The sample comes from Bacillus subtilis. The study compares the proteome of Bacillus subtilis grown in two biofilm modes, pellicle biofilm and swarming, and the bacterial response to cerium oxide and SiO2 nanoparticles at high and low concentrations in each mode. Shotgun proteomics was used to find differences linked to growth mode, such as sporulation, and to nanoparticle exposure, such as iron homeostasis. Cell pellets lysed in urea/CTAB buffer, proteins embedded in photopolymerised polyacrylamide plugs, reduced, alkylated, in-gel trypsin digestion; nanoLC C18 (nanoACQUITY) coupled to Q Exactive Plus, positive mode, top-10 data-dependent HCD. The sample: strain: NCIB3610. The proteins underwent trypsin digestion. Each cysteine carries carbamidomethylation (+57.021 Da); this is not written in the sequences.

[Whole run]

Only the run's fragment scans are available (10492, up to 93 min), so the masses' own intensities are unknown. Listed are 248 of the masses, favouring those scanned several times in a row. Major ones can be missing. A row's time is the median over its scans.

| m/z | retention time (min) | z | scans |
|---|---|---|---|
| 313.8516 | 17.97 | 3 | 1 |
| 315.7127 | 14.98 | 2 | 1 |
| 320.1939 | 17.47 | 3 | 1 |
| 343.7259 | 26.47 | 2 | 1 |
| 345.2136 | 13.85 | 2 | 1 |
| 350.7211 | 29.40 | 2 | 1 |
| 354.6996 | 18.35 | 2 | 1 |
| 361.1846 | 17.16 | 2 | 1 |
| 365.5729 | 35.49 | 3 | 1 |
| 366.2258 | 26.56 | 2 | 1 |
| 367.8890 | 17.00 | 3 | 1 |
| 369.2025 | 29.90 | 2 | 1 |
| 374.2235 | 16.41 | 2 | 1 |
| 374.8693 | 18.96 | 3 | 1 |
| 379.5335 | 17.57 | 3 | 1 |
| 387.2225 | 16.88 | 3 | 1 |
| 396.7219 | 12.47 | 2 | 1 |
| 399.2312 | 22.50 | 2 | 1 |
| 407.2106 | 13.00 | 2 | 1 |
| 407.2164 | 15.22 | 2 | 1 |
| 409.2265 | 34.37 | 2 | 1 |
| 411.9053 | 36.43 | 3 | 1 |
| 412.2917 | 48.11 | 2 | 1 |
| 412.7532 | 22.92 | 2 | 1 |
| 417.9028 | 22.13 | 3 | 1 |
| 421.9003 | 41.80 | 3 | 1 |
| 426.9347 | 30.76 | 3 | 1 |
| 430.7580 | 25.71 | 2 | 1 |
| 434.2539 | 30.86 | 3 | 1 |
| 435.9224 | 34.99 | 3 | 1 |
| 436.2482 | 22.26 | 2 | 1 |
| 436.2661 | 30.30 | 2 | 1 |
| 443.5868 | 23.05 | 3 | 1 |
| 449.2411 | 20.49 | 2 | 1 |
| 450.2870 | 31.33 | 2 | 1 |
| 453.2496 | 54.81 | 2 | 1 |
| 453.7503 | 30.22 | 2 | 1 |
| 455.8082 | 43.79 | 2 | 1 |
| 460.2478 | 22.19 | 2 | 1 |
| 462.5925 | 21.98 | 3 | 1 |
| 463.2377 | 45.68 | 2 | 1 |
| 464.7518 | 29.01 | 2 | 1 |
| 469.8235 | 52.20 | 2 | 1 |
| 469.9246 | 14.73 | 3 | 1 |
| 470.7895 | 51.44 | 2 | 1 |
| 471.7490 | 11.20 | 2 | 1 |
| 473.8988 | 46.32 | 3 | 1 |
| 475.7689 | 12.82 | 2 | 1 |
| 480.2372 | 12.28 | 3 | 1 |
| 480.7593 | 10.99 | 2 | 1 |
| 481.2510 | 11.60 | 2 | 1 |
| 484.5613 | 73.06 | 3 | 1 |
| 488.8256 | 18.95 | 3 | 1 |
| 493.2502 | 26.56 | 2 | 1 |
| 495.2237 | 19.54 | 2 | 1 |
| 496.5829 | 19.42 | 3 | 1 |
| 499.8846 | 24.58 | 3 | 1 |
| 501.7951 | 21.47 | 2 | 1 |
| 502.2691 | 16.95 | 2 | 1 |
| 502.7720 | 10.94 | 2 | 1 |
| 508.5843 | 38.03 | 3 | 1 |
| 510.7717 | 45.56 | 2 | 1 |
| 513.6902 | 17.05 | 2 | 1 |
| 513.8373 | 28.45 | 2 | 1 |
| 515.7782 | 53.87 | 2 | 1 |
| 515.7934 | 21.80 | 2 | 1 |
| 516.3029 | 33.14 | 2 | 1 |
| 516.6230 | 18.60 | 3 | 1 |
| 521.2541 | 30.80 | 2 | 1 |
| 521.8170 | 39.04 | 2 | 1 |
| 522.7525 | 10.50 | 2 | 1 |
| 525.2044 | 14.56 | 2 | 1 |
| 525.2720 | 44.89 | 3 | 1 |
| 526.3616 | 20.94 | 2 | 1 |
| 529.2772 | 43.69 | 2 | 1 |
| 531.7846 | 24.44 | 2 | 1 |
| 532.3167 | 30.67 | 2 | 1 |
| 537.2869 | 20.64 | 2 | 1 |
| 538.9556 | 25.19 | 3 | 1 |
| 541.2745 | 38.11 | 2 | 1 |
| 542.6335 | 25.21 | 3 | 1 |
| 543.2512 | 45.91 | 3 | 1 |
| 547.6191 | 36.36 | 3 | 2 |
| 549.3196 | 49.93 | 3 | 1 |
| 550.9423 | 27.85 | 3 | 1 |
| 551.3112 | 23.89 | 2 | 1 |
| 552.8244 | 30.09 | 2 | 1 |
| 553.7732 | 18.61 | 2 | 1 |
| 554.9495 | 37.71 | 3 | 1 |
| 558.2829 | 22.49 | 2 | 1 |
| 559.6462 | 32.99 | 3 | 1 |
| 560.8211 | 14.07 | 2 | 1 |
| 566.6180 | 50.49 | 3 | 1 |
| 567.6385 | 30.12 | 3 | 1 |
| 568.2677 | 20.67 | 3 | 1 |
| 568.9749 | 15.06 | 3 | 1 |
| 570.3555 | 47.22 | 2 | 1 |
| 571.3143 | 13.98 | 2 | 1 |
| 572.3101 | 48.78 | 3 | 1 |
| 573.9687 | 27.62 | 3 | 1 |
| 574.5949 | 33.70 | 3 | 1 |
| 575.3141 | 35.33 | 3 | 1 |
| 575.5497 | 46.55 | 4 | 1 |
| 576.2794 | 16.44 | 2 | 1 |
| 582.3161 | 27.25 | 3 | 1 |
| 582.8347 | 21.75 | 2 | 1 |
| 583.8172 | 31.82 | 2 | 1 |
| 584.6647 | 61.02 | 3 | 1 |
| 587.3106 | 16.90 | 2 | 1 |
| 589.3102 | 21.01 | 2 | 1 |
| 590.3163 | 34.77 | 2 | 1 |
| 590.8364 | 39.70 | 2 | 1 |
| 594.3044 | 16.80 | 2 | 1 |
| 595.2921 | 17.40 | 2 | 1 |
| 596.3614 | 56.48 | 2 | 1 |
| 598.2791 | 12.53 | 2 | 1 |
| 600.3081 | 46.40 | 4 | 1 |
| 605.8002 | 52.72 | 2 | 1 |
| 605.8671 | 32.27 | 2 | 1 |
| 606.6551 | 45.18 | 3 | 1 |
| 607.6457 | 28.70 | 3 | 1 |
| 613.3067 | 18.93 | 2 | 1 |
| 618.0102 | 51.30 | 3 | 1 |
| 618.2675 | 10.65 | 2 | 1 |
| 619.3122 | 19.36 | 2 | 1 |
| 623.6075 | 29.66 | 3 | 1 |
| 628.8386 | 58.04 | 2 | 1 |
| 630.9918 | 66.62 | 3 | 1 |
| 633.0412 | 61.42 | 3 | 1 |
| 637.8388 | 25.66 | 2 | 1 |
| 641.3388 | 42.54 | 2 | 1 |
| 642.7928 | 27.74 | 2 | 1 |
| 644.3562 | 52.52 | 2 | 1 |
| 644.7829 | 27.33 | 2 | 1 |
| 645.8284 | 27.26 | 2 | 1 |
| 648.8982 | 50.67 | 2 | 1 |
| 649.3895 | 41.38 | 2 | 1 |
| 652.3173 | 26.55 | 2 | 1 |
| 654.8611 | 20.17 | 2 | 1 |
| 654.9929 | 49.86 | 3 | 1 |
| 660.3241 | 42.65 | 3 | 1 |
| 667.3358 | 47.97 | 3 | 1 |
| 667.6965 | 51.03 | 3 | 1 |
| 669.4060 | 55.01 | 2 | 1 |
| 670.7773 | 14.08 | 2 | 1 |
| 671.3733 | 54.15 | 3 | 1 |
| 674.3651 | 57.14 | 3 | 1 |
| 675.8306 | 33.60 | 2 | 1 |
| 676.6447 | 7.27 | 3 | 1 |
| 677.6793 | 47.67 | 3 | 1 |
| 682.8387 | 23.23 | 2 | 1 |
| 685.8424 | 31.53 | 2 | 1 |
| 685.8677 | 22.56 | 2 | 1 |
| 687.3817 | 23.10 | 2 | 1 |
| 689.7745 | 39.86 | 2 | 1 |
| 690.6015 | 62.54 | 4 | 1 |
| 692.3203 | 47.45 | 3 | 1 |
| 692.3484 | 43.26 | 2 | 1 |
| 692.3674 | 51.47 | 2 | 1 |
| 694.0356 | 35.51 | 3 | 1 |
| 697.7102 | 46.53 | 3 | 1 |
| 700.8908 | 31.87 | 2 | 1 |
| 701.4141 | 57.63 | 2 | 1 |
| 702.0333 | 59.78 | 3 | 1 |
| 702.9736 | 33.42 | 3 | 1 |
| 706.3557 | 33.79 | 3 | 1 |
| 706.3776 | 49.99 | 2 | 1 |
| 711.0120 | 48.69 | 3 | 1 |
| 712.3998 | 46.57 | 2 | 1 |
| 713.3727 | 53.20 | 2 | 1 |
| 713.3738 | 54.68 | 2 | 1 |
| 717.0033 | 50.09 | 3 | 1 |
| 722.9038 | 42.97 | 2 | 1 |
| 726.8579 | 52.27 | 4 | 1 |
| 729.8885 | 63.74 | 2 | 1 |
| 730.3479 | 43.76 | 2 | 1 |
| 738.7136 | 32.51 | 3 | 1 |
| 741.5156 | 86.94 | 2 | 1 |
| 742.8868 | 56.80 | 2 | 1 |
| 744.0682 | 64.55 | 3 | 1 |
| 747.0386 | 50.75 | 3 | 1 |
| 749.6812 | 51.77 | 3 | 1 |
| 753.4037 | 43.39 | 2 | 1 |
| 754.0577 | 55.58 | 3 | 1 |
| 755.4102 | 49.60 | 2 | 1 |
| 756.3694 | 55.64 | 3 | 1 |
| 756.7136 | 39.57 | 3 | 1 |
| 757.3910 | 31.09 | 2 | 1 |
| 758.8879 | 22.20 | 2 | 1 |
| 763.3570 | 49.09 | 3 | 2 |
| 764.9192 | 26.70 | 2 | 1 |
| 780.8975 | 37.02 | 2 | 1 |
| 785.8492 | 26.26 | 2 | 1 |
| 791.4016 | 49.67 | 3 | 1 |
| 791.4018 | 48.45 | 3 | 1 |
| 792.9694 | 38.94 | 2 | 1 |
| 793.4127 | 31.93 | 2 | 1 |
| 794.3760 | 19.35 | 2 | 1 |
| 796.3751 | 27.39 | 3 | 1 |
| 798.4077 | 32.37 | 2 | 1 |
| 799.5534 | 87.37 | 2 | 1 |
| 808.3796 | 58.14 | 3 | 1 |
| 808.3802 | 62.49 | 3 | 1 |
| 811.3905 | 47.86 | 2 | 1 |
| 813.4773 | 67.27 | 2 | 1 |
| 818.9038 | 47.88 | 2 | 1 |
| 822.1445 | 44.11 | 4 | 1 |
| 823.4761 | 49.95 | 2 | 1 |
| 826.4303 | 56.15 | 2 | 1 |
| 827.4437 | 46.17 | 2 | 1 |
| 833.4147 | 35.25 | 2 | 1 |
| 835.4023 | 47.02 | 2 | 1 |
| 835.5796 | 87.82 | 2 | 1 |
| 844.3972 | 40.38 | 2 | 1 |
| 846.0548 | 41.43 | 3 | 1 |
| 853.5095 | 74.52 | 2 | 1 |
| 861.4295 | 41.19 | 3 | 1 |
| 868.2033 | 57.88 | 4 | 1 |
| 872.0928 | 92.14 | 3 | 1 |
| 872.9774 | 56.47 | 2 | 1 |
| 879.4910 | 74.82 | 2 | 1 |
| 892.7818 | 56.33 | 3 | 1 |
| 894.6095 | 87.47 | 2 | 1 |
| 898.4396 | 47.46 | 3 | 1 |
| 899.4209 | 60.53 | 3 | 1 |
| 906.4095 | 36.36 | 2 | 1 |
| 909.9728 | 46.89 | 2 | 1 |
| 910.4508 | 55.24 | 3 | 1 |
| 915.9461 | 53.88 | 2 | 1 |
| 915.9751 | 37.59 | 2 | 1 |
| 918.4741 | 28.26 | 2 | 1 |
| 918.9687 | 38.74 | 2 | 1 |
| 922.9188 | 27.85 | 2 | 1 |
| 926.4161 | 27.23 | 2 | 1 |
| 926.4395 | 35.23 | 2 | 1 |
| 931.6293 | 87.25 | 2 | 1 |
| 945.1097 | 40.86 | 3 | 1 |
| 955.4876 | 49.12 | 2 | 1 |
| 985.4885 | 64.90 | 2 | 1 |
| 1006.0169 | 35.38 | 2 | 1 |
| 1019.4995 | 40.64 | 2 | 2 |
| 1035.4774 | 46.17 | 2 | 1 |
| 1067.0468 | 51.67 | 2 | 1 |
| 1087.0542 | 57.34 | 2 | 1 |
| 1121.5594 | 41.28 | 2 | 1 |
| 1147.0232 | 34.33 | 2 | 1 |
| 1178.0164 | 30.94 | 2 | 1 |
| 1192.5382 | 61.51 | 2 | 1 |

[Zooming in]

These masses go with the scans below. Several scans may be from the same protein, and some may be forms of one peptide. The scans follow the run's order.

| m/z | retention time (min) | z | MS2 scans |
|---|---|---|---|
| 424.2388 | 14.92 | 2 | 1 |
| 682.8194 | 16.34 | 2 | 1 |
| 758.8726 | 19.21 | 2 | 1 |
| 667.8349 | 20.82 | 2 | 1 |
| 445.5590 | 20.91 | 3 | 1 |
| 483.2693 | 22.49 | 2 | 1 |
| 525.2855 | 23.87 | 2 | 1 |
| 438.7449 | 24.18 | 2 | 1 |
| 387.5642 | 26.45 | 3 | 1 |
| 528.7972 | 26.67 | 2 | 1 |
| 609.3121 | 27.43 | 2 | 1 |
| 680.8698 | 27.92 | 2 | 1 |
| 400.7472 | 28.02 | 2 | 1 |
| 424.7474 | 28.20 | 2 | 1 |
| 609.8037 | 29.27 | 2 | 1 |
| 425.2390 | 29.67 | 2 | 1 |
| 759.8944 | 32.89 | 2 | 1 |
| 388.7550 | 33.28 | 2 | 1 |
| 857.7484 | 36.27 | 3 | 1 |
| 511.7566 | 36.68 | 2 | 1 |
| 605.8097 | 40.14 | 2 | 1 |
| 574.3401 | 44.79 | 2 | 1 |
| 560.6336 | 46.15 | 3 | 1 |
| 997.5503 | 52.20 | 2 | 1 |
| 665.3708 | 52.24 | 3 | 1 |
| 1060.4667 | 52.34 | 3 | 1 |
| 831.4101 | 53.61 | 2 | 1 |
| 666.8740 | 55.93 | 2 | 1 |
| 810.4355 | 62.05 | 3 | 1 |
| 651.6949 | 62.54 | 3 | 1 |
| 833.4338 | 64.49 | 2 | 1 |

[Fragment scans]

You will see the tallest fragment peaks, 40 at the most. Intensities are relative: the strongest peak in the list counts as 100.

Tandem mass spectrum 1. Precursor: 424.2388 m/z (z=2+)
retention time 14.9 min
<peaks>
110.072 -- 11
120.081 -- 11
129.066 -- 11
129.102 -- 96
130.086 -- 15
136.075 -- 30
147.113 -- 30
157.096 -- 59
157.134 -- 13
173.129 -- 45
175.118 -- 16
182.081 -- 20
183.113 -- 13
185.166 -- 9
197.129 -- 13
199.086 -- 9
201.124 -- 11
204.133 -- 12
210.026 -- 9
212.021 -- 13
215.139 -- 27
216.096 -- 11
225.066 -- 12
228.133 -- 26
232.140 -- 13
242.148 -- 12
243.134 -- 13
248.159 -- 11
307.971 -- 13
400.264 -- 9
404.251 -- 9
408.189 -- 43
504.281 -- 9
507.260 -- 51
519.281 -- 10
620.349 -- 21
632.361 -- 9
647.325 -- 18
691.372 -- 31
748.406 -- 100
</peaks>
Explained peaks: y1 at 147.11 | y2 at 248.16 | y3 at 408.19 | y4 at 507.26 | y5 at 620.35 | y6 at 691.37 | y7 at 748.41 | b2 at 157.10 | b3 at 228.13 | y1-NH3 at 130.09 | a2 at 129.10 | int. GA at 129.07 | int. GAL at 242.15
Top candidate: VGALVCTK [very high]
From: Uncharacterized sugar kinase YdjE (ydjE, O34768)

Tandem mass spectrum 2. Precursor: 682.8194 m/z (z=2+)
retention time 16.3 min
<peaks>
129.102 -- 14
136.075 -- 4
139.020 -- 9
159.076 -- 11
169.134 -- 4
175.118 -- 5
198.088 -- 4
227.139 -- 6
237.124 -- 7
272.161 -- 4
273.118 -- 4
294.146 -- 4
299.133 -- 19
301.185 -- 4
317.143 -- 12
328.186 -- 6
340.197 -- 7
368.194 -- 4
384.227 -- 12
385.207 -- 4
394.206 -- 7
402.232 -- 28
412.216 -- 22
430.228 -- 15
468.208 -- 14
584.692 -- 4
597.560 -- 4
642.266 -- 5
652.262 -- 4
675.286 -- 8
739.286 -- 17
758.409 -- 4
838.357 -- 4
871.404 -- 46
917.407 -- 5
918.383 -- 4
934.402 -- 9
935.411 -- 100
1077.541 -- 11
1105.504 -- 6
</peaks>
Explained peaks: y2 at 294.15 | y5 at 652.26 | y6 at 739.29 | y7 at 838.36 | y8 at 935.41 | y8^2 at 468.21 | y10 at 1105.50 | b2 at 159.08 | b4 at 317.14 | b5 at 430.23 | y1-H2O at 129.10 | y6-CH4SO at 675.29 | y8-CH4SO at 871.40 | y8-H2O at 917.41 | y8-NH3 at 918.38 | b4-H2O at 299.13 | b5-H2O at 412.22 | a5 at 402.23 | int. TGL at 272.16 | int. PVSNDE at 642.27
Top candidate: TGTGLPVSNDEM[Oxidation]K [very high]
From: SPbeta prophage-derived pesticidal crystal protein-like YokG (yokG, O32000)

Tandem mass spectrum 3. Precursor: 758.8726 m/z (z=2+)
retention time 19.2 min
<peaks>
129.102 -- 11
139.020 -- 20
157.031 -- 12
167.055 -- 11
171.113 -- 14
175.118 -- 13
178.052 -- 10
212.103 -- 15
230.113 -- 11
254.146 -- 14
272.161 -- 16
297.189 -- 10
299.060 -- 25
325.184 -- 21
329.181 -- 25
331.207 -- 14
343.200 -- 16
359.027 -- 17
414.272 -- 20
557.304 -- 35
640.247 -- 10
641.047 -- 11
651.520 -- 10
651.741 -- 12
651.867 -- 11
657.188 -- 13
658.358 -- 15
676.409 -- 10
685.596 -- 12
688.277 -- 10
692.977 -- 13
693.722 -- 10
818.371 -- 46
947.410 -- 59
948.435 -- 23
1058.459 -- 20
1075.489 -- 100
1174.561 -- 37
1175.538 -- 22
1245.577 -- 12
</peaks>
Explained peaks: y1 at 175.12 | y3 at 331.21 | y5 at 557.30 | y6 at 658.36 | y7 at 818.37 | y8 at 947.41 | y9 at 1075.49 | y10 at 1174.56 | y11 at 1245.58 | b2 at 171.11 | b3 at 272.16 | b4 at 343.20 | y9-NH3 at 1058.46 | b3-H2O at 254.15 | b4-H2O at 325.18 | int. GTA-H2O at 212.10 | int. GTA at 230.11 | int. GTAV at 329.18
Top candidate: IGTAVQECTPEGVR [very high]
From: NADH dehydrogenase-like protein YumB (yumB, O05267)

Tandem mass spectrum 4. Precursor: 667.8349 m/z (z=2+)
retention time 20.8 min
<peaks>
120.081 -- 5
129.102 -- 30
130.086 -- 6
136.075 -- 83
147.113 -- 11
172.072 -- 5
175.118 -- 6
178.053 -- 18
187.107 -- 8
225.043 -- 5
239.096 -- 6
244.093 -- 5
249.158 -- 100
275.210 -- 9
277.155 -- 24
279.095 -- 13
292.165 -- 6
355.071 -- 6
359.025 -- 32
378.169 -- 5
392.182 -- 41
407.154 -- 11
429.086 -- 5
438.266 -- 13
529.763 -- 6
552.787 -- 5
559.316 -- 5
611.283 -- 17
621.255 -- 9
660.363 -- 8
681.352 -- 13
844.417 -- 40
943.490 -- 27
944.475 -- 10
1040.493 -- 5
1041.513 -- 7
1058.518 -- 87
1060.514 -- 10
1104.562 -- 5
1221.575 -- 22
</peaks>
Explained peaks: y1 at 147.11 | y2 at 275.21 | y3 at 438.27 | y5 at 681.35 | y6 at 844.42 | y7 at 943.49 | y8 at 1058.52 | y8^2 at 529.76 | y9 at 1221.58 | y9^2 at 611.28 | b2 at 277.16 | b3 at 392.18 | y1-H2O at 129.10 | y1-NH3 at 130.09 | y8-H2O at 1040.49 | a2 at 249.16 | int. NE at 244.09 | int. YK at 292.17 | int. YDV at 378.17 | int. YNE at 407.15 | imm Y at 136.08
Top candidate: LYDVYNEYKK [very high]
From: SPbeta prophage-derived pesticidal crystal protein-like YokG (yokG, O32000)

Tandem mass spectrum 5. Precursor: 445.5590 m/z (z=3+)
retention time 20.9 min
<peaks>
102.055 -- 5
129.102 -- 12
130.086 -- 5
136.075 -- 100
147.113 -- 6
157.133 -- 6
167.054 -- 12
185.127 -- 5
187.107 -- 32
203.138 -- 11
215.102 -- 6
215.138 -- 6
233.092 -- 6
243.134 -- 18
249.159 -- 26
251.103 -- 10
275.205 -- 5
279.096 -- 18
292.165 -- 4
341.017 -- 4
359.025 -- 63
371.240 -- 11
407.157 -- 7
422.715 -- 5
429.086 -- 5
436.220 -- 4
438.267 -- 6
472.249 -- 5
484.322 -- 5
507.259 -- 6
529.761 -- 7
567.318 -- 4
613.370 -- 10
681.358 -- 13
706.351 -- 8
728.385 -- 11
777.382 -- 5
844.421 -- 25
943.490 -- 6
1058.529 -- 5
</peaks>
The same neutral mass as scan 4, at another charge and at about the same time. Shared peaks include scan 4's y1, y2, y3, y5, y6, y7, y8 and y8^2.
Explained peaks: y1 at 147.11 | y2 at 275.21 | y3 at 438.27 | y4 at 567.32 | y5 at 681.36 | y6 at 844.42 | y6^2 at 422.72 | y7 at 943.49 | y7^2 at 472.25 | y8 at 1058.53 | y8^2 at 529.76 | y1-H2O at 129.10 | y1-NH3 at 130.09 | a2 at 249.16 | int. DV-CO at 187.11 | int. DV at 215.10 | int. YD-CO at 251.10 | int. YD at 279.10 | int. YK at 292.17 | int. YNE at 407.16 | imm E at 102.06 | imm Y at 136.08
Top candidate: LYDVYNEYKK [very high]
From: SPbeta prophage-derived pesticidal crystal protein-like YokG (yokG, O32000)

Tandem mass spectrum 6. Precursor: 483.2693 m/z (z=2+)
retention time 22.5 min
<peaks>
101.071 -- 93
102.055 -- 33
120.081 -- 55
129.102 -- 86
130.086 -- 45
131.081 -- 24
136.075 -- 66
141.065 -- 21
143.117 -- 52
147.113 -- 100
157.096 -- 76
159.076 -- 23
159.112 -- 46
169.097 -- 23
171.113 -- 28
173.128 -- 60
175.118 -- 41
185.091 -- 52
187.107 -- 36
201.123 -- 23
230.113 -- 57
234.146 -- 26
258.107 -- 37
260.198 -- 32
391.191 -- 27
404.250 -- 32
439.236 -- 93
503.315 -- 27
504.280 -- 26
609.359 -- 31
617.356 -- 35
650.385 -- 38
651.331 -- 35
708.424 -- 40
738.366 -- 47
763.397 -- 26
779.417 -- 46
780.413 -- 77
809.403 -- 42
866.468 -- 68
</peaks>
Explained peaks: y1 at 147.11 | y4 at 404.25 | y5 at 503.32 | y6 at 650.39 | y7 at 779.42 | y8 at 866.47 | b2 at 187.11 | y1-H2O at 129.10 | y1-NH3 at 130.09 | y2-NH3 at 201.12 | b2-H2O at 169.10 | a2 at 159.11 | imm E at 102.06 | imm F at 120.08
Top candidate: VSEFVSVAK [very high]
From: Uncharacterized sugar kinase YdjE (ydjE, O34768)

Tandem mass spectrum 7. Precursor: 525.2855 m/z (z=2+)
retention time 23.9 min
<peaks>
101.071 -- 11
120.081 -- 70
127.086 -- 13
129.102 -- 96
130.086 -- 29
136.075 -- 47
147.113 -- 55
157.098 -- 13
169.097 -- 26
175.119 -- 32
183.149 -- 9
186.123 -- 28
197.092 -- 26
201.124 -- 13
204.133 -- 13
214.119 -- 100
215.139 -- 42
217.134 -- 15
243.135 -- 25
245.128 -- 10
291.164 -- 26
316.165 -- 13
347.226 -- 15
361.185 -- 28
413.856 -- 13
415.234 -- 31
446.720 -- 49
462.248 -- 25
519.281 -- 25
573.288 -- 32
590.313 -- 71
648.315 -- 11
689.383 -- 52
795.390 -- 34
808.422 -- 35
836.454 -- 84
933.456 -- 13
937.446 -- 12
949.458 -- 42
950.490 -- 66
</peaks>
Explained peaks: y1 at 147.11 | y3 at 347.23 | y4 at 462.25 | y5 at 590.31 | y6 at 689.38 | y7 at 836.45 | y8 at 950.49 | b2 at 214.12 | b3 at 361.19 | y1-H2O at 129.10 | y1-NH3 at 130.09 | y5-NH3 at 573.29 | y8-NH3 at 933.46 | b2-NH3 at 197.09 | a2 at 186.12 | int. TV at 201.12 | imm Q at 101.07 | imm F at 120.08
Top candidate: VNFVQDTVK [very high]
From: NADH dehydrogenase-like protein YumB (yumB, O05267)

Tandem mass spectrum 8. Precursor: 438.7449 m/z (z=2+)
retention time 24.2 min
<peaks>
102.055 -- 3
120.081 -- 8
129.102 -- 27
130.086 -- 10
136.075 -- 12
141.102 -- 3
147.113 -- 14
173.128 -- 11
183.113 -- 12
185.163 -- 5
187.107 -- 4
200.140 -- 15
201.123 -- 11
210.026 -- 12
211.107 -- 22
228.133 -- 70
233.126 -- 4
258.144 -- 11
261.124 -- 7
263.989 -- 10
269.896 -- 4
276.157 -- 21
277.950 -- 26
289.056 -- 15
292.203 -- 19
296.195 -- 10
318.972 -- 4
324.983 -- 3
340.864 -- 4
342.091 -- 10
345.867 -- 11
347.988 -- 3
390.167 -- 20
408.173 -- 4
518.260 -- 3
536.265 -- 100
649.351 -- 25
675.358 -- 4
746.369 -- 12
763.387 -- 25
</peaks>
Explained peaks: y1 at 147.11 | y2 at 276.16 | y4 at 536.27 | y5 at 649.35 | y6 at 763.39 | b2 at 228.13 | y1-H2O at 129.10 | y1-NH3 at 130.09 | y2-H2O at 258.14 | y4-H2O at 518.26 | y6-NH3 at 746.37 | b2-NH3 at 211.11 | a2 at 200.14 | int. PY-CO at 233.13 | int. PY at 261.12 | imm E at 102.06 | imm Y at 136.08
Top candidate: INIPYEK [very high]
From: Ribosome maturation factor RimP (rimP, P32726)

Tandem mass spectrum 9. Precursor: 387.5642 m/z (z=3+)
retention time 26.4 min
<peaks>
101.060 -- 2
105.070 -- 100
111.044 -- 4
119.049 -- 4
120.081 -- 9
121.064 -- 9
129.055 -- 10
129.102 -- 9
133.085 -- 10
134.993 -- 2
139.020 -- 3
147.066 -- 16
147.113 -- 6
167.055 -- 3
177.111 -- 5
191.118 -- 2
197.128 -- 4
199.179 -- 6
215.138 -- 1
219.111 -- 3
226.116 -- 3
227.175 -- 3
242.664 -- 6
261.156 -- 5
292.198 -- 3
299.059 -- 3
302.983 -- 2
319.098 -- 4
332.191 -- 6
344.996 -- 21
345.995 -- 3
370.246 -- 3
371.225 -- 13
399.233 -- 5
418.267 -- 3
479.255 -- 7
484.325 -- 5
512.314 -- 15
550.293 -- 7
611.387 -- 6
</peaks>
Explained peaks: y1 at 147.11 | y2 at 261.16 | y3 at 332.19 | y4 at 479.26 | y5 at 550.29 | b3 at 399.23 | b4 at 512.31 | b5 at 611.39 | y1-H2O at 129.10 | b3-H2O^2 at 191.12 | a4 at 484.33 | imm F at 120.08
Top candidate: LREIVAFANK [very high]
From: Uncharacterized sugar kinase YdjE (ydjE, O34768)

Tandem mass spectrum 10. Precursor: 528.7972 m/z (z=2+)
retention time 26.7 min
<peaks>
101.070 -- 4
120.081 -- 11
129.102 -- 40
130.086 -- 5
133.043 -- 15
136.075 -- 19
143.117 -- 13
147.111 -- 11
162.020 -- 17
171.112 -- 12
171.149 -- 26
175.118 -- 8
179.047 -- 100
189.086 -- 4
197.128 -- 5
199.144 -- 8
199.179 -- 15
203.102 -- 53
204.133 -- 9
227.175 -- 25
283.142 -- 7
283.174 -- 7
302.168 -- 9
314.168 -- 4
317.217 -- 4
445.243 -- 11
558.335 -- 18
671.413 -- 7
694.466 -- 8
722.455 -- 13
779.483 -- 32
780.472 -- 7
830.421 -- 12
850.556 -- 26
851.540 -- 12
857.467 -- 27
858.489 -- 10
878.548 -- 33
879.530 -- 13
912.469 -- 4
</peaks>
Explained peaks: y1 at 179.05 | y7 at 830.42 | b2 at 227.18 | b6 at 722.46 | b7 at 779.48 | b8 at 878.55 | a2 at 199.18 | a6 at 694.47 | a8 at 850.56 | imm C(cam) at 133.04
Top candidate: IIREPIGVC [high]
From: Betaine aldehyde dehydrogenase (gbsA, P71016)

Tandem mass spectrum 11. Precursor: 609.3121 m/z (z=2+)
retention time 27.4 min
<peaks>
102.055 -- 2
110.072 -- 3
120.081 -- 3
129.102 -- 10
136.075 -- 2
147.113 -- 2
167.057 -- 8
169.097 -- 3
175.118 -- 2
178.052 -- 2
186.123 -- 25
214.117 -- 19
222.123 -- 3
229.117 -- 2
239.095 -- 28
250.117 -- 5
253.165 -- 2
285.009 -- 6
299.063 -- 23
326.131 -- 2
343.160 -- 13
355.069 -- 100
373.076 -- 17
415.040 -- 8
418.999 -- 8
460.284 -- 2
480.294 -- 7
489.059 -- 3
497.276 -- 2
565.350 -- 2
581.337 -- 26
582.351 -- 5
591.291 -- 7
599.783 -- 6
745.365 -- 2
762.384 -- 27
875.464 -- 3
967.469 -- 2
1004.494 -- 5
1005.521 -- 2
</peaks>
Explained peaks: y1 at 147.11 | y6 at 762.38 | y7 at 875.46 | y8 at 1004.49 | b2 at 214.12 | b3 at 343.16 | y1-H2O at 129.10 | y6-NH3 at 745.37 | b3-NH3 at 326.13 | a2 at 186.12 | imm E at 102.06 | imm F at 120.08
Top candidate: NVEIPQDFQK [high]
From: SPbeta prophage-derived pesticidal crystal protein-like YokG (yokG, O32000)

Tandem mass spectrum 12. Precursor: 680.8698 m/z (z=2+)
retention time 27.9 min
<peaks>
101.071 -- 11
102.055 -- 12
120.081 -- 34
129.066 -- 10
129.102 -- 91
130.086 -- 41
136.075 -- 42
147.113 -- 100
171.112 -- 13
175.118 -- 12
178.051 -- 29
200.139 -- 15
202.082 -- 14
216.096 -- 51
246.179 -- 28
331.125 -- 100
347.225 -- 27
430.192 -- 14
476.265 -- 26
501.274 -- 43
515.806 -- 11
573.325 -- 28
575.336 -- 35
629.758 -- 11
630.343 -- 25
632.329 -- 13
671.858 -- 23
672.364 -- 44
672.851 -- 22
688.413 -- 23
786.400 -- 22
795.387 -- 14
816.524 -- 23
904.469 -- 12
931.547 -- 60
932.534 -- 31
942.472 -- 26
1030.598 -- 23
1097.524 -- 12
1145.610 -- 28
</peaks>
Explained peaks: y1 at 147.11 | y2 at 246.18 | y3 at 347.23 | y4 at 476.27 | y5 at 575.34 | y6 at 688.41 | y7 at 816.52 | y8 at 931.55 | y9 at 1030.60 | y9^2 at 515.81 | y10^2 at 573.33 | y11^2 at 630.34 | b2 at 216.10 | b3 at 331.13 | b4 at 430.19 | b7 at 786.40 | y1-H2O at 129.10 | y1-NH3 at 130.09 | b10-H2O at 1097.52 | prec-H2O^2 at 671.86 | prec-NH3^2 at 672.36 | imm E at 102.06
Top candidate: TNDVDKIVETVK [very high]
From: Bifunctional malic/malolactic enzyme (ytsJ, O34962)

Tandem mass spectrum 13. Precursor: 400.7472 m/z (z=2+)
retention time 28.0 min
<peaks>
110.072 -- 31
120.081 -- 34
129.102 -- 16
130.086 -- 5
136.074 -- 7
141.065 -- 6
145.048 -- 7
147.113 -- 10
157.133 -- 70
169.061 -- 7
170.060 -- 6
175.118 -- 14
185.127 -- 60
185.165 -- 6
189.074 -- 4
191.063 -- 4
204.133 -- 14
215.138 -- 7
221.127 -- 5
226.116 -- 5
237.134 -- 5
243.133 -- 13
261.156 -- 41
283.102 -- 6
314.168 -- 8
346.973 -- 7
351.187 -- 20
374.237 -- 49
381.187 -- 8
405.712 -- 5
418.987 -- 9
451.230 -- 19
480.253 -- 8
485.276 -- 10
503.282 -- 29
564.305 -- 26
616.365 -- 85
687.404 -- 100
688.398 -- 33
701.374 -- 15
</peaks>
Explained peaks: y1 at 147.11 | y2 at 204.13 | y3 at 261.16 | y4 at 374.24 | y5 at 503.28 | y6 at 616.37 | y7 at 687.40 | b2 at 185.13 | y1-H2O at 129.10 | y1-NH3 at 130.09 | y5-H2O at 485.28 | a2 at 157.13 | int. LE-CO at 215.14 | int. LE at 243.13
Top candidate: IALELGGK [very high]
From: Betaine aldehyde dehydrogenase (gbsA, P71016)

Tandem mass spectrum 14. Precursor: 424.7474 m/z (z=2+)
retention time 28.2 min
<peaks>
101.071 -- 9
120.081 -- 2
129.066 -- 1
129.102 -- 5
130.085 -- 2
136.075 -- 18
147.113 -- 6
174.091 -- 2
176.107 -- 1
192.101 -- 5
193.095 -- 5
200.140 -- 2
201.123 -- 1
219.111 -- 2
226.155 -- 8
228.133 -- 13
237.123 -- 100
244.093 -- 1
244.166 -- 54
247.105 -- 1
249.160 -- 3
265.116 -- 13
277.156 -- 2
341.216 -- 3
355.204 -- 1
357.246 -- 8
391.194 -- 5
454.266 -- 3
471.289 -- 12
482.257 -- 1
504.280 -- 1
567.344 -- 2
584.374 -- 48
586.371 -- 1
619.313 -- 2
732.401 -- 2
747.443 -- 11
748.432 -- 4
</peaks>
Explained peaks: y1 at 147.11 | y2 at 244.17 | y3 at 357.25 | y4 at 471.29 | y5 at 584.37 | y6 at 747.44 | b2 at 265.12 | y1-H2O at 129.10 | y1-NH3 at 130.09 | y2-H2O at 226.16 | y4-NH3 at 454.27 | y5-NH3 at 567.34 | b2-H2O at 247.11 | a2 at 237.12 | int. LN-CO at 200.14 | int. LN at 228.13 | int. LNL at 341.22 | int. YLN at 391.19 | int. YLNL at 504.28 | imm Y at 136.08
Top candidate: TYLNLPK [very high]
From: SPbeta prophage-derived pesticidal crystal protein-like YokG (yokG, O32000)

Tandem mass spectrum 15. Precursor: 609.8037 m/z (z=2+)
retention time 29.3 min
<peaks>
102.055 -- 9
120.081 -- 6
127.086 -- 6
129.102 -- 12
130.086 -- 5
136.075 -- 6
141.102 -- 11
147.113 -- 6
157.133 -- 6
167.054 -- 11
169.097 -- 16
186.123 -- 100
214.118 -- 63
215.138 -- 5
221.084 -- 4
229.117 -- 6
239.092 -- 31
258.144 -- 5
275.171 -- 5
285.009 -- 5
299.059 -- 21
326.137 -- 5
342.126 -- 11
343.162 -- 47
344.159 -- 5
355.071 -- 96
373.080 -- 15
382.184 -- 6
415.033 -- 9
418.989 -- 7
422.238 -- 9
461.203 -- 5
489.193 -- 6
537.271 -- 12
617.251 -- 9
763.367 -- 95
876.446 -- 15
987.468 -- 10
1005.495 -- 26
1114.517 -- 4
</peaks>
Relative to scan 11, this peptide measures about 0.98 Da heavier. The peaks in common include that scan's b2, b3 and y1. Moved by the same mass: scan 11's y6 to 763.37, y7 to 876.45, y8 to 1005.50.
Explained peaks: y1 at 147.11 | y2 at 275.17 | y3 at 422.24 | y4 at 537.27 | y6 at 763.37 | y6^2 at 382.18 | y7 at 876.45 | y8 at 1005.50 | b2 at 214.12 | b3 at 343.16 | y1-H2O at 129.10 | y1-NH3 at 130.09 | y2-NH3 at 258.14 | y8-H2O at 987.47 | b3-NH3 at 326.14 | a2 at 186.12 | int. VE at 229.12 | imm E at 102.06 | imm F at 120.08
Top candidate: NVEIPQ[Deamidated]DFQK [high]
From: SPbeta prophage-derived pesticidal crystal protein-like YokG (yokG, O32000)

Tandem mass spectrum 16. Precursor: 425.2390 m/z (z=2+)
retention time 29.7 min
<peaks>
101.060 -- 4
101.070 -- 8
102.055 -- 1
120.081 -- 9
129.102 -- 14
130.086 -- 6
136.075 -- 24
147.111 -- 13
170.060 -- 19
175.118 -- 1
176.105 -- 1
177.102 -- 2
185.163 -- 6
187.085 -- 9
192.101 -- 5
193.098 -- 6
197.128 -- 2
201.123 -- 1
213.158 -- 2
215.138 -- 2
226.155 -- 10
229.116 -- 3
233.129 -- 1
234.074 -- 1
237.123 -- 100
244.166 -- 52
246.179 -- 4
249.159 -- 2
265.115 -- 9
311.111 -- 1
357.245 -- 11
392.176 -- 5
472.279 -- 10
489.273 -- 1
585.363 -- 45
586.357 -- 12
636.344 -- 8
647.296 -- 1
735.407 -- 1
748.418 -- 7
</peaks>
Against scan 14, the neutral mass is about 0.98 Da heavier. The peaks in common include that scan's b2, y1, y2 and y3. Shifted by that mass: that scan's y4 to 472.28, y5 to 585.36, y6 to 748.42.
Explained peaks: y1 at 147.11 | y2 at 244.17 | y3 at 357.25 | y4 at 472.28 | y5 at 585.36 | y6 at 748.42 | b2 at 265.12 | y1-H2O at 129.10 | y1-NH3 at 130.09 | y2-H2O at 226.16 | a2 at 237.12 | int. LN[Deamidated]-CO at 201.12 | int. LN[Deamidated] at 229.12 | int. YLN[Deamidated] at 392.18 | imm Y at 136.08
Top candidate: TYLN[Deamidated]LPK [very high]
From: SPbeta prophage-derived pesticidal crystal protein-like YokG (yokG, O32000)

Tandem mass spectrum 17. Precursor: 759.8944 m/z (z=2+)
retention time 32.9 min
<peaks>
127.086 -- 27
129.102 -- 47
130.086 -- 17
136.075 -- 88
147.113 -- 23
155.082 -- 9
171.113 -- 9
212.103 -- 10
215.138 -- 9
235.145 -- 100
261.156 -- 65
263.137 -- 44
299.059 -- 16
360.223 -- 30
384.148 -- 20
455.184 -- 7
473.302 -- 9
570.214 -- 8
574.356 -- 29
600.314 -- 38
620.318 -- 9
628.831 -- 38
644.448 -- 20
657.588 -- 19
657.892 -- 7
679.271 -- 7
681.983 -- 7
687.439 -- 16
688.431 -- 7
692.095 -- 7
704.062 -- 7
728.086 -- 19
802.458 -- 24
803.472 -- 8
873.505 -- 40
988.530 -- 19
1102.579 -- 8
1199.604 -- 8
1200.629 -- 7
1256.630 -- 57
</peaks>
Explained peaks: y1 at 147.11 | y2 at 261.16 | y3 at 360.22 | y4 at 473.30 | y5 at 574.36 | y6 at 687.44 | y7 at 802.46 | y8 at 873.51 | y9 at 988.53 | y10 at 1102.58 | y11 at 1199.60 | y11^2 at 600.31 | y12 at 1256.63 | y12^2 at 628.83 | b2 at 263.14 | y1-H2O at 129.10 | y1-NH3 at 130.09 | y12-NH3^2 at 620.32 | a2 at 235.15 | int. GP-CO at 127.09 | int. GP at 155.08 | int. PN at 212.10 | int. IT at 215.14 | int. GPND at 384.15 | imm Y at 136.08
Top candidate: YVGPNDADITLVNK [very high]
From: NADH dehydrogenase-like protein YumB (yumB, O05267)

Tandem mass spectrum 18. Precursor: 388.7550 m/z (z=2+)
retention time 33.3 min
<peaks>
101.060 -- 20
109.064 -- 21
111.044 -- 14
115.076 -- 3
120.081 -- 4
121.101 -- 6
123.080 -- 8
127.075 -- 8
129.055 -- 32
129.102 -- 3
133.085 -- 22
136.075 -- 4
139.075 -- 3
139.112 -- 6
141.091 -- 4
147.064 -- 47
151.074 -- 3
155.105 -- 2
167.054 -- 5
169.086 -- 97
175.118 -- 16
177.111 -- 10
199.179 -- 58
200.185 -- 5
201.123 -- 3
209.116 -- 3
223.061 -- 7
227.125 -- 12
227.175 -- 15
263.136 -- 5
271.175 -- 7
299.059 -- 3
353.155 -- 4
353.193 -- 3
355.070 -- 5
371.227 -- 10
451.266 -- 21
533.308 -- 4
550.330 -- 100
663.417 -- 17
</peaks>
Explained peaks: y5 at 550.33 | y6 at 663.42 | b2 at 227.18 | y1-H2O at 129.10 | y5-NH3 at 533.31 | a2 at 199.18 | imm F at 120.08
Top candidate: LLAGFKK [moderate]
From: 2,3-dihydroxybenzoate-AMP ligase (dhbE, P40871), if the peptide is right

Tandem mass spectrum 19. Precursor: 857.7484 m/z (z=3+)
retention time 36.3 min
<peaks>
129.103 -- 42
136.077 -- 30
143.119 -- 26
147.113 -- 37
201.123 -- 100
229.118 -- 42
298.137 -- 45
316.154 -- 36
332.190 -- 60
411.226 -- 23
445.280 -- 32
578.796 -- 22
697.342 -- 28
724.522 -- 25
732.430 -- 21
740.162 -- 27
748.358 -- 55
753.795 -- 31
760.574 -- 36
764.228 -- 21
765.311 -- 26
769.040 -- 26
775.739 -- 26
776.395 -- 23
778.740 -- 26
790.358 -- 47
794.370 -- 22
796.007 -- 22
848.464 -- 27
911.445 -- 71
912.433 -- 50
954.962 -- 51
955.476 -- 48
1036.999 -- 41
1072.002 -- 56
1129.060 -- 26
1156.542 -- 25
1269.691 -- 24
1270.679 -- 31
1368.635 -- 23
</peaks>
Explained peaks: y1 at 147.11 | y16^2 at 911.45 | y17^2 at 954.96 | y19^2 at 1072.00 | b2 at 229.12 | b3 at 316.15 | y1-H2O at 129.10 | b3-H2O at 298.14 | b4-H2O at 411.23 | a2 at 201.12 | imm Y at 136.08
Top candidate: DLSLAYSPGVAEPCKDIHEDINK [high]
From: Bifunctional malic/malolactic enzyme (ytsJ, O34962)

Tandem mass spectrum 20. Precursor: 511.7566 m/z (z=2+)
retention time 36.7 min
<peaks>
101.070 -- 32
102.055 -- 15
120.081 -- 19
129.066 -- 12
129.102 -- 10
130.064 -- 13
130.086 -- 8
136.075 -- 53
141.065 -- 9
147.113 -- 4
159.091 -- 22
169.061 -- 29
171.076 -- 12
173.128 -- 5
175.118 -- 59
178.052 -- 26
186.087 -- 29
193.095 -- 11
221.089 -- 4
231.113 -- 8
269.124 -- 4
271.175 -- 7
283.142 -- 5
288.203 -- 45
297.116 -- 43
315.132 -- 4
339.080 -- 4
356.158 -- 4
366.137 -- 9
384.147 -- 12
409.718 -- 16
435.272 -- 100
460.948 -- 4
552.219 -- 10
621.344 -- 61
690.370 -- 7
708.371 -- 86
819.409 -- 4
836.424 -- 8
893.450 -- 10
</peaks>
Explained peaks: y1 at 175.12 | y2 at 288.20 | y3 at 435.27 | y4 at 621.34 | y5 at 708.37 | y7 at 893.45 | b3 at 315.13 | y2-NH3 at 271.18 | y5-H2O at 690.37 | y6-NH3 at 819.41 | y6-H2O^2 at 409.72 | b2-H2O at 169.06 | b3-H2O at 297.12 | b4-H2O at 384.15 | a1 at 102.06 | int. GQ at 186.09 | imm Q at 101.07 | imm F at 120.08 | imm W at 159.09
Top candidate: EGQSWFLR [very high]
From: Ribosome maturation factor RimP (rimP, P32726)

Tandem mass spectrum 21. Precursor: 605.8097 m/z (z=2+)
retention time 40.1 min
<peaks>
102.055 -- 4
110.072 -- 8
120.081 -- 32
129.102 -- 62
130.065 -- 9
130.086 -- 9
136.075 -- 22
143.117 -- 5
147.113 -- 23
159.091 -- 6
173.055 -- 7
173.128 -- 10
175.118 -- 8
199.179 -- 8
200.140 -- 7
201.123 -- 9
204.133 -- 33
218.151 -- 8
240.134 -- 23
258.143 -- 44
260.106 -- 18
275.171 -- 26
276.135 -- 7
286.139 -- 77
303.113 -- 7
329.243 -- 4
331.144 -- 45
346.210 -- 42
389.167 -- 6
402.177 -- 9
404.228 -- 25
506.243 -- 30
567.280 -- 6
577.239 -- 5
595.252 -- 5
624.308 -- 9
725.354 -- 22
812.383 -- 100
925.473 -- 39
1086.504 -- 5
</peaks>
Explained peaks: y1 at 147.11 | y2 at 218.15 | y3 at 404.23 | y5 at 624.31 | y6 at 725.35 | y7 at 812.38 | y8 at 925.47 | b2 at 173.06 | b3 at 286.14 | y1-H2O at 129.10 | y1-NH3 at 130.09 | y2-H2O at 200.14 | y2-NH3 at 201.12 | a3 at 258.14 | imm Y at 136.08 | imm W at 159.09
Top candidate: DGLISTGYWAK [very high]
From: SPbeta prophage-derived pesticidal crystal protein-like YokG (yokG, O32000)

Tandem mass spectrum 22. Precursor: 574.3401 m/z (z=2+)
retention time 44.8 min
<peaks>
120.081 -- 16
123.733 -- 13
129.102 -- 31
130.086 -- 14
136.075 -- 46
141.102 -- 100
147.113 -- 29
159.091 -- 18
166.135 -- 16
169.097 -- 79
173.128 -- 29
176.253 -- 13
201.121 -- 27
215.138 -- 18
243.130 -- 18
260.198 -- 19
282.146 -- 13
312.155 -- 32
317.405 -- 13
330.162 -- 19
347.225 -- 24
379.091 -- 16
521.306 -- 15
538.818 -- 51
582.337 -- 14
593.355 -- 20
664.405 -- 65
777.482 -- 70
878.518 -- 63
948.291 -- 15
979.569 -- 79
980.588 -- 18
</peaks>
Explained peaks: y1 at 147.11 | y2 at 260.20 | y3 at 347.23 | y5 at 593.36 | y6 at 664.41 | y7 at 777.48 | y8 at 878.52 | y9 at 979.57 | y10^2 at 538.82 | b2 at 169.10 | y1-H2O at 129.10 | y1-NH3 at 130.09 | a2 at 141.10 | int. SL-CO at 173.13 | int. SL at 201.12 | int. TL at 215.14 | imm F at 120.08
Top candidate: APTTLAFVSLK [very high]
From: Uncharacterized sugar kinase YdjE (ydjE, O34768)

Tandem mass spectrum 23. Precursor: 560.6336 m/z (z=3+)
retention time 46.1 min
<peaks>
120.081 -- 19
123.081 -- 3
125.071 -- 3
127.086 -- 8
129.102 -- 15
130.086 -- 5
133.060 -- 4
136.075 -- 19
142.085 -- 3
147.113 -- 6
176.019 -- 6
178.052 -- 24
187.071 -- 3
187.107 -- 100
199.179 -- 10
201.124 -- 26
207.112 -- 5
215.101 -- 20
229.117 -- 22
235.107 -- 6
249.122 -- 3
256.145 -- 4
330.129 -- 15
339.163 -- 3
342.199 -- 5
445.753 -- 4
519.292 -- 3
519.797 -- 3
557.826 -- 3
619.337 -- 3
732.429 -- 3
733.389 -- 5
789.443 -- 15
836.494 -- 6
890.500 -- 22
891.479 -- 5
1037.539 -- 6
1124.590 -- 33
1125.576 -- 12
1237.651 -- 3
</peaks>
Explained peaks: y1 at 147.11 | y7 at 732.43 | y8 at 789.44 | y9 at 890.50 | y9^2 at 445.75 | y10^2 at 519.29 | y11 at 1124.59 | y12^2 at 619.34 | y14^2 at 733.39 | b2 at 215.10 | b3 at 330.13 | y1-H2O at 129.10 | y1-NH3 at 130.09 | a2 at 187.11 | int. IS at 201.12 | int. SF-CO at 207.11 | int. DL at 229.12 | int. SF at 235.11 | int. FT at 249.12 | int. DLI at 342.20 | imm F at 120.08 | y10^2 iso1 at 519.80
Top candidate: DVDLISFTGGIETGKK [very high]
From: Betaine aldehyde dehydrogenase (gbsA, P71016)

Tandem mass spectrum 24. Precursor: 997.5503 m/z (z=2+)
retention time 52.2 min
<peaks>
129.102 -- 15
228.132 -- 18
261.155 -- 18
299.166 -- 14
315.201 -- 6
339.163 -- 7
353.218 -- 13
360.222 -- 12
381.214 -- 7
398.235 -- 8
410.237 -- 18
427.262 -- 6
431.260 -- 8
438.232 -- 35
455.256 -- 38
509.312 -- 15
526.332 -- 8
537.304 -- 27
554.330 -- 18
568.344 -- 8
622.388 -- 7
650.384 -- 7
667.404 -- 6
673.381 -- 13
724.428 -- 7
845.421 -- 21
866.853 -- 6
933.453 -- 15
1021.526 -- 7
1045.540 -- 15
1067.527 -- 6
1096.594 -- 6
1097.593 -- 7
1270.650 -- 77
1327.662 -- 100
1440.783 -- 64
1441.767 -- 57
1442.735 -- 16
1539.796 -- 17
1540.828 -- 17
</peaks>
Explained peaks: y2 at 261.16 | y3 at 360.22 | y4 at 431.26 | y6 at 673.38 | y8 at 845.42 | y10 at 1045.54 | y13 at 1270.65 | y14 at 1327.66 | y15 at 1440.78 | y16 at 1539.80 | b3 at 228.13 | b5 at 455.26 | b6 at 554.33 | b7 at 667.40 | b8 at 724.43 | b5-NH3 at 438.23 | b6-NH3 at 537.30 | b7-NH3 at 650.38 | a2 at 129.10 | a5 at 427.26 | a6 at 526.33 | int. ANL at 299.17 | int. VANL at 398.24
Top candidate: GVANLVLGPGATVGDELAVNK [very high]
From: Betaine aldehyde dehydrogenase (gbsA, P71016)

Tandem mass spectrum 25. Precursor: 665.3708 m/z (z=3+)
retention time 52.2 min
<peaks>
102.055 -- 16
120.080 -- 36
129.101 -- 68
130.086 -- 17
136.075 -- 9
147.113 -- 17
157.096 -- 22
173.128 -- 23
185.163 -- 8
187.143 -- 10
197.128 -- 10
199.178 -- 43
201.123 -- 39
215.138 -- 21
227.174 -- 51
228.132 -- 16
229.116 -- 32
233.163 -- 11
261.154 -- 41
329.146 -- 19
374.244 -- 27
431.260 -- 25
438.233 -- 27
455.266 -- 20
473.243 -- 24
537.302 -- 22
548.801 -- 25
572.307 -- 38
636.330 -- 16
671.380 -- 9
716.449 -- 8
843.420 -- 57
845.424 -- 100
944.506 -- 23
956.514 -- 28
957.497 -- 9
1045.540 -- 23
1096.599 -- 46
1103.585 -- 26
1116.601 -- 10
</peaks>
The same neutral mass as scan 24, at another charge and at about the same time. Recurring here: that scan's b3, b5, y2, y4, y8 and y10.
Explained peaks: y1 at 147.11 | y2 at 261.15 | y4 at 431.26 | y8 at 845.42 | y9 at 944.51 | y10 at 1045.54 | y11 at 1116.60 | b2 at 157.10 | b3 at 228.13 | b5 at 455.27 | y1-NH3 at 130.09 | b5-NH3 at 438.23 | b6-NH3 at 537.30 | a2 at 129.10 | int. TV-CO at 173.13 | int. TV at 201.12 | imm E at 102.06
Top candidate: GVANLVLGPGATVGDELAVNK [very high]
From: Betaine aldehyde dehydrogenase (gbsA, P71016)

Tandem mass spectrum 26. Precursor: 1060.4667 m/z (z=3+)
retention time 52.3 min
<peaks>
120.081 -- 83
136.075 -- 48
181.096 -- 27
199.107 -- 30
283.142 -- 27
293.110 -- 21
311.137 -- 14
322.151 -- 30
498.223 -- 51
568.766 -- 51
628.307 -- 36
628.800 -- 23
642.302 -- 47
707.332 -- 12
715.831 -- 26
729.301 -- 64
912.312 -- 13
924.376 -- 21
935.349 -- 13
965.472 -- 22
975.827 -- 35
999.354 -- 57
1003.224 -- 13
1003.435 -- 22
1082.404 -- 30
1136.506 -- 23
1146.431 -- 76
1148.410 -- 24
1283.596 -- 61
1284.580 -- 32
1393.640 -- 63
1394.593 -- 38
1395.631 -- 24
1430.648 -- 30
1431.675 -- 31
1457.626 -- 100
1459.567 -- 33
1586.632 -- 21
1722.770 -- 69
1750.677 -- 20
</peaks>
Explained peaks: y2 at 322.15 | y7 at 912.31 | y8 at 999.35 | y9 at 1146.43 | y12 at 1457.63 | y12^2 at 729.30 | y13 at 1586.63 | b4 at 498.22 | b8 at 965.47 | b10 at 1136.51 | b10^2 at 568.77 | b11 at 1283.60 | b11^2 at 642.30 | b12 at 1430.65 | b12^2 at 715.83 | b14 at 1722.77 | b12-NH3^2 at 707.33 | int. PT-H2O at 181.10 | int. PT at 199.11 | int. FY-CO at 283.14 | int. YE at 293.11 | int. FY at 311.14 | imm F at 120.08 | imm Y at 136.08
Top candidate: RPEDPELQNGFFYEPTIFSNCNSDM[Oxidation]R [high]
From: Betaine aldehyde dehydrogenase (gbsA, P71016)

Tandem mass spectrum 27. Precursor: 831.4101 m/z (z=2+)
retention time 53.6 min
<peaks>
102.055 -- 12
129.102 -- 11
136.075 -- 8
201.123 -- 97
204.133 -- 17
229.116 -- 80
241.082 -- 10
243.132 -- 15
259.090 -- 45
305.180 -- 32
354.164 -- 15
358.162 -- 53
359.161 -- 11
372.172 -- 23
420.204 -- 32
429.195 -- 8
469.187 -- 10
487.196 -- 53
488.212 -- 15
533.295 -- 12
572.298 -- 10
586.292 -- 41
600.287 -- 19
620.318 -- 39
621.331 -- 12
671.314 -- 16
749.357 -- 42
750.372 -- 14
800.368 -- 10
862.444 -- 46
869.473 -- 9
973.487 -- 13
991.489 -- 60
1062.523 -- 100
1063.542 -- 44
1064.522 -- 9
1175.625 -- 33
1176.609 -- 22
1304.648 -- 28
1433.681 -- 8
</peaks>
Explained peaks: y2 at 204.13 | y3 at 305.18 | y4 at 420.20 | y5 at 533.30 | y6 at 620.32 | y7 at 749.36 | y8 at 862.44 | y9 at 991.49 | y10 at 1062.52 | y11 at 1175.63 | y12 at 1304.65 | y13 at 1433.68 | b2 at 229.12 | b3 at 358.16 | b4 at 487.20 | b5 at 600.29 | b6 at 671.31 | b7 at 800.37 | y1-H2O at 129.10 | y9-H2O at 973.49 | b4-H2O at 469.19 | a2 at 201.12 | int. EE-H2O at 241.08 | int. LE at 243.13 | int. EE at 259.09 | int. LEE-H2O at 354.16 | int. LEE at 372.17 | imm E at 102.06
Top candidate: DLEELAELESLDTGK [very high]
From: Betaine aldehyde dehydrogenase (gbsA, P71016)

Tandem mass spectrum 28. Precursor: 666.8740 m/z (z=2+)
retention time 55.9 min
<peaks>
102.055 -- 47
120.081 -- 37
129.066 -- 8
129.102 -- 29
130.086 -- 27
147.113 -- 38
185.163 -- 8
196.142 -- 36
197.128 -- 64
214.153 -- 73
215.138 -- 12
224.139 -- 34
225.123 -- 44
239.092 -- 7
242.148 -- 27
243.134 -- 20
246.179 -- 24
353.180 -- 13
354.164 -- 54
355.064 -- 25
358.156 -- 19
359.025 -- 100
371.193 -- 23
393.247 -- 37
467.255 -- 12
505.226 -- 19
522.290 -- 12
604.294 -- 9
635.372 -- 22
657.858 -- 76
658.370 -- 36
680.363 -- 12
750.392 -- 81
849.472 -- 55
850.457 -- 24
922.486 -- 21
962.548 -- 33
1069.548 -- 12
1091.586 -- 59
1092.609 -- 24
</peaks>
Explained peaks: y1 at 147.11 | y2 at 246.18 | y3 at 393.25 | y4 at 522.29 | y5 at 635.37 | y6 at 750.39 | y7 at 849.47 | y8 at 962.55 | y9 at 1091.59 | b2 at 242.15 | b3 at 371.19 | y1-H2O at 129.10 | y1-NH3 at 130.09 | b2-H2O at 224.14 | b2-NH3 at 225.12 | b3-H2O at 353.18 | b3-NH3 at 354.16 | b4-NH3 at 467.26 | b6-H2O at 680.36 | b8-H2O at 922.49 | b9-H2O at 1069.55 | a2 at 214.15 | prec-H2O^2 at 657.86 | int. LE-CO at 215.14 | int. LE at 243.13 | int. DIE at 358.16 | int. DIEF at 505.23 | imm E at 102.06 | imm F at 120.08
Top candidate: QLELVDIEFVK [very high]
From: Ribosome maturation factor RimP (rimP, P32726)

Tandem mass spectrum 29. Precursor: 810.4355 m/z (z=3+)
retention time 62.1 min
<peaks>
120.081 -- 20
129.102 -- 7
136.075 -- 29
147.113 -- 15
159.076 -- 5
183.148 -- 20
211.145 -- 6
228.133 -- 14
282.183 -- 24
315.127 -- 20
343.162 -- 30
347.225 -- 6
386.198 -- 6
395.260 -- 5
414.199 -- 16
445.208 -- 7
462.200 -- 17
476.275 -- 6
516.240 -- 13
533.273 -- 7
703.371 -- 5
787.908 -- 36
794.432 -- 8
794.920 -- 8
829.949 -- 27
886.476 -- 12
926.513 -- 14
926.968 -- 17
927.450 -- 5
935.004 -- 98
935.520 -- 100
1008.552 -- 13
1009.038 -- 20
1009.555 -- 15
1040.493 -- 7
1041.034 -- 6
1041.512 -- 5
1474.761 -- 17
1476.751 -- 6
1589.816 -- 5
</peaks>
Compared with scan 12, the neutral mass is about 1068.56 Da heavier. The peaks in common include that scan's y1, y3 and y4.
Explained peaks: y1 at 147.11 | y3 at 347.23 | y4 at 476.28 | y13 at 1474.76 | y14^2 at 794.43 | y15^2 at 829.95 | y17^2 at 935.00 | y18^2 at 1008.55 | b3 at 228.13 | b4 at 343.16 | b5 at 414.20 | y1-H2O at 129.10 | y17-NH3^2 at 926.51 | int. PI-CO at 183.15 | int. PI at 211.15 | int. PIA at 282.18 | imm F at 120.08
Top candidate: AGVDAFPIALNTNDVDKIVETVK [high]
From: Bifunctional malic/malolactic enzyme (ytsJ, O34962)

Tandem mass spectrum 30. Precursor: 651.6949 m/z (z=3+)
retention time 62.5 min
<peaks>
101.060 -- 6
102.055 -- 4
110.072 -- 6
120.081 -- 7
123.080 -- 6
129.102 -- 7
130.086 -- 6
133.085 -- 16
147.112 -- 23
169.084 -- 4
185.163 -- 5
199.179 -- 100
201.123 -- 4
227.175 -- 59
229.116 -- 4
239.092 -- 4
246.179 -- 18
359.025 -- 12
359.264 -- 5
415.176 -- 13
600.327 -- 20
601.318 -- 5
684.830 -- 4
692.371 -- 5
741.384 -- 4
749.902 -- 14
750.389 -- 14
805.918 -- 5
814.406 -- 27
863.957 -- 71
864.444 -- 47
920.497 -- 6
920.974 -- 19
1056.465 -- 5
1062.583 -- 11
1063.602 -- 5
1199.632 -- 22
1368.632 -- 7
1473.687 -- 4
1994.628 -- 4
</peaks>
Explained peaks: y1 at 147.11 | y2 at 246.18 | y3 at 359.26 | y9 at 1062.58 | y10 at 1199.63 | y10^2 at 600.33 | y13^2 at 749.90 | y14^2 at 814.41 | y15^2 at 863.96 | y16^2 at 920.50 | b2 at 227.18 | y1-H2O at 129.10 | y1-NH3 at 130.09 | y13-NH3^2 at 741.38 | y14-NH3^2 at 805.92 | a2 at 199.18 | int. VE-CO at 201.12 | int. VE at 229.12 | imm E at 102.06 | imm H at 110.07 | imm F at 120.08
Top candidate: LLVEDAIHDQFLAELVK [very high]
From: Betaine aldehyde dehydrogenase (gbsA, P71016)

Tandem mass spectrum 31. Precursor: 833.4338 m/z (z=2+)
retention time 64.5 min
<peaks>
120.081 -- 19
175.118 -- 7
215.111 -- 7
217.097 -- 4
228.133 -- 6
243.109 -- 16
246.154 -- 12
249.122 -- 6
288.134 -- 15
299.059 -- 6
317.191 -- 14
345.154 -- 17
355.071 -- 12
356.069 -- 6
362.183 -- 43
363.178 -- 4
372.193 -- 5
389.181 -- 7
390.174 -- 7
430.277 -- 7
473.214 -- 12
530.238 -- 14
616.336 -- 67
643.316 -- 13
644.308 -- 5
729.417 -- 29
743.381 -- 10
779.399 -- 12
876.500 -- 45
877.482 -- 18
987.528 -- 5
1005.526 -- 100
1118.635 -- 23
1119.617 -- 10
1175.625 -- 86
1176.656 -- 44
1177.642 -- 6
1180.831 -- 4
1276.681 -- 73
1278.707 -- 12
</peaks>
Explained peaks: y1 at 175.12 | y2 at 246.15 | y3 at 317.19 | y4 at 430.28 | y6 at 616.34 | y7 at 729.42 | y8 at 876.50 | y9 at 1005.53 | y10 at 1118.64 | y11 at 1175.63 | y12 at 1276.68 | b4 at 243.11 | b5 at 390.17 | y9-H2O at 987.53 | b6-H2O at 473.21 | b7-H2O at 530.24 | b8-H2O at 643.32 | a4 at 215.11 | int. FT at 249.12 | imm F at 120.08
Top candidate: GGAGFTGIEFLGELAAR [very high]
From: NADH dehydrogenase-like protein YumB (yumB, O05267)

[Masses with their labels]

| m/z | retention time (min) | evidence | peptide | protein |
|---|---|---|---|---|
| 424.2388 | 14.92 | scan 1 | VGALVCTK | ydjE |
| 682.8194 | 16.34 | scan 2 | TGTGLPVSNDEM[Oxidation]K | yokG |
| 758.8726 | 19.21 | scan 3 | IGTAVQECTPEGVR | yumB |
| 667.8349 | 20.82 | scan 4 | LYDVYNEYKK | yokG |
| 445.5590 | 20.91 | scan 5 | LYDVYNEYKK | yokG |
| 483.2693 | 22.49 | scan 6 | VSEFVSVAK | ydjE |
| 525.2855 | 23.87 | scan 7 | VNFVQDTVK | yumB |
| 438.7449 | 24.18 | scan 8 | INIPYEK | rimP |
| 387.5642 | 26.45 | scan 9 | LREIVAFANK | ydjE |
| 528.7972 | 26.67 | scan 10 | IIREPIGVC | gbsA |
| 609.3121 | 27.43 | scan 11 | NVEIPQDFQK | yokG |
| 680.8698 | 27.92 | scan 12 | TNDVDKIVETVK | ytsJ |
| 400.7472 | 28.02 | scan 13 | IALELGGK | gbsA |
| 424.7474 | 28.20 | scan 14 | TYLNLPK | yokG |
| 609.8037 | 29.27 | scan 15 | NVEIPQ[Deamidated]DFQK | yokG |
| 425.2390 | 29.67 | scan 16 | TYLN[Deamidated]LPK | yokG |
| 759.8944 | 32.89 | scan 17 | YVGPNDADITLVNK | yumB |
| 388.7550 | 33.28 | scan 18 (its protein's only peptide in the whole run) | LLAGFKK (uncertain) | dhbE, if the peptide is right (rests on one peptide) |
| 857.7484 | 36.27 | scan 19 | DLSLAYSPGVAEPCKDIHEDINK | ytsJ |
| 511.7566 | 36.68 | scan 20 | EGQSWFLR | rimP |
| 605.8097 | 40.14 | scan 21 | DGLISTGYWAK | yokG |
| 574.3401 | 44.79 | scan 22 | APTTLAFVSLK | ydjE |
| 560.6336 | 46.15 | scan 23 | DVDLISFTGGIETGKK | gbsA |
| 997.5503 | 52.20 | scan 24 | GVANLVLGPGATVGDELAVNK | gbsA |
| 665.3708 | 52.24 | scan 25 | GVANLVLGPGATVGDELAVNK | gbsA |
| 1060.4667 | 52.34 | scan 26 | RPEDPELQNGFFYEPTIFSNCNSDM[Oxidation]R | gbsA |
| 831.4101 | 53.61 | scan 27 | DLEELAELESLDTGK | gbsA |
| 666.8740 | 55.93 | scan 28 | QLELVDIEFVK | rimP |
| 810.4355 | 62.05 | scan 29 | AGVDAFPIALNTNDVDKIVETVK | ytsJ |
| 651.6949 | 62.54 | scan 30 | LLVEDAIHDQFLAELVK | gbsA |
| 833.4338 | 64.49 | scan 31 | GGAGFTGIEFLGELAAR | yumB |

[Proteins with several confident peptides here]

- Scans 1, 6, 9 and 22: 4 peptides of Uncharacterized sugar kinase YdjE (ydjE, O34768). These scans cover residues 88-98, 177-185 and 286-303 of its 320 residues.
- Scans 2, 4, 5, 11, 14, 15, 16 and 21: 5 peptides of SPbeta prophage-derived pesticidal crystal protein-like YokG (yokG, O32000). These scans cover residues 23-33 and 40-79 of its 357 residues.
- Scans 3, 7, 17 and 31: 4 peptides of NADH dehydrogenase-like protein YumB (yumB, O05267). These scans cover residues 27-40, 76-84, 164-180 and 231-244 of its 406 residues.
- Scans 8, 20 and 28: 3 peptides of Ribosome maturation factor RimP (rimP, P32726). These scans cover residues 21-39 and 140-146 of its 156 residues.
- Scans 10, 13, 23, 24, 25, 26, 27 and 30: 7 peptides of Betaine aldehyde dehydrogenase (gbsA, P71016). These scans cover residues 80-94, 136-144, 198-234, 246-253, 289-305 and 354-379 of its 490 residues.
- Scans 12, 19 and 29: 3 peptides of Bifunctional malic/malolactic enzyme (ytsJ, O34962). These scans cover residues 31-53 and 99-121 of its 410 residues.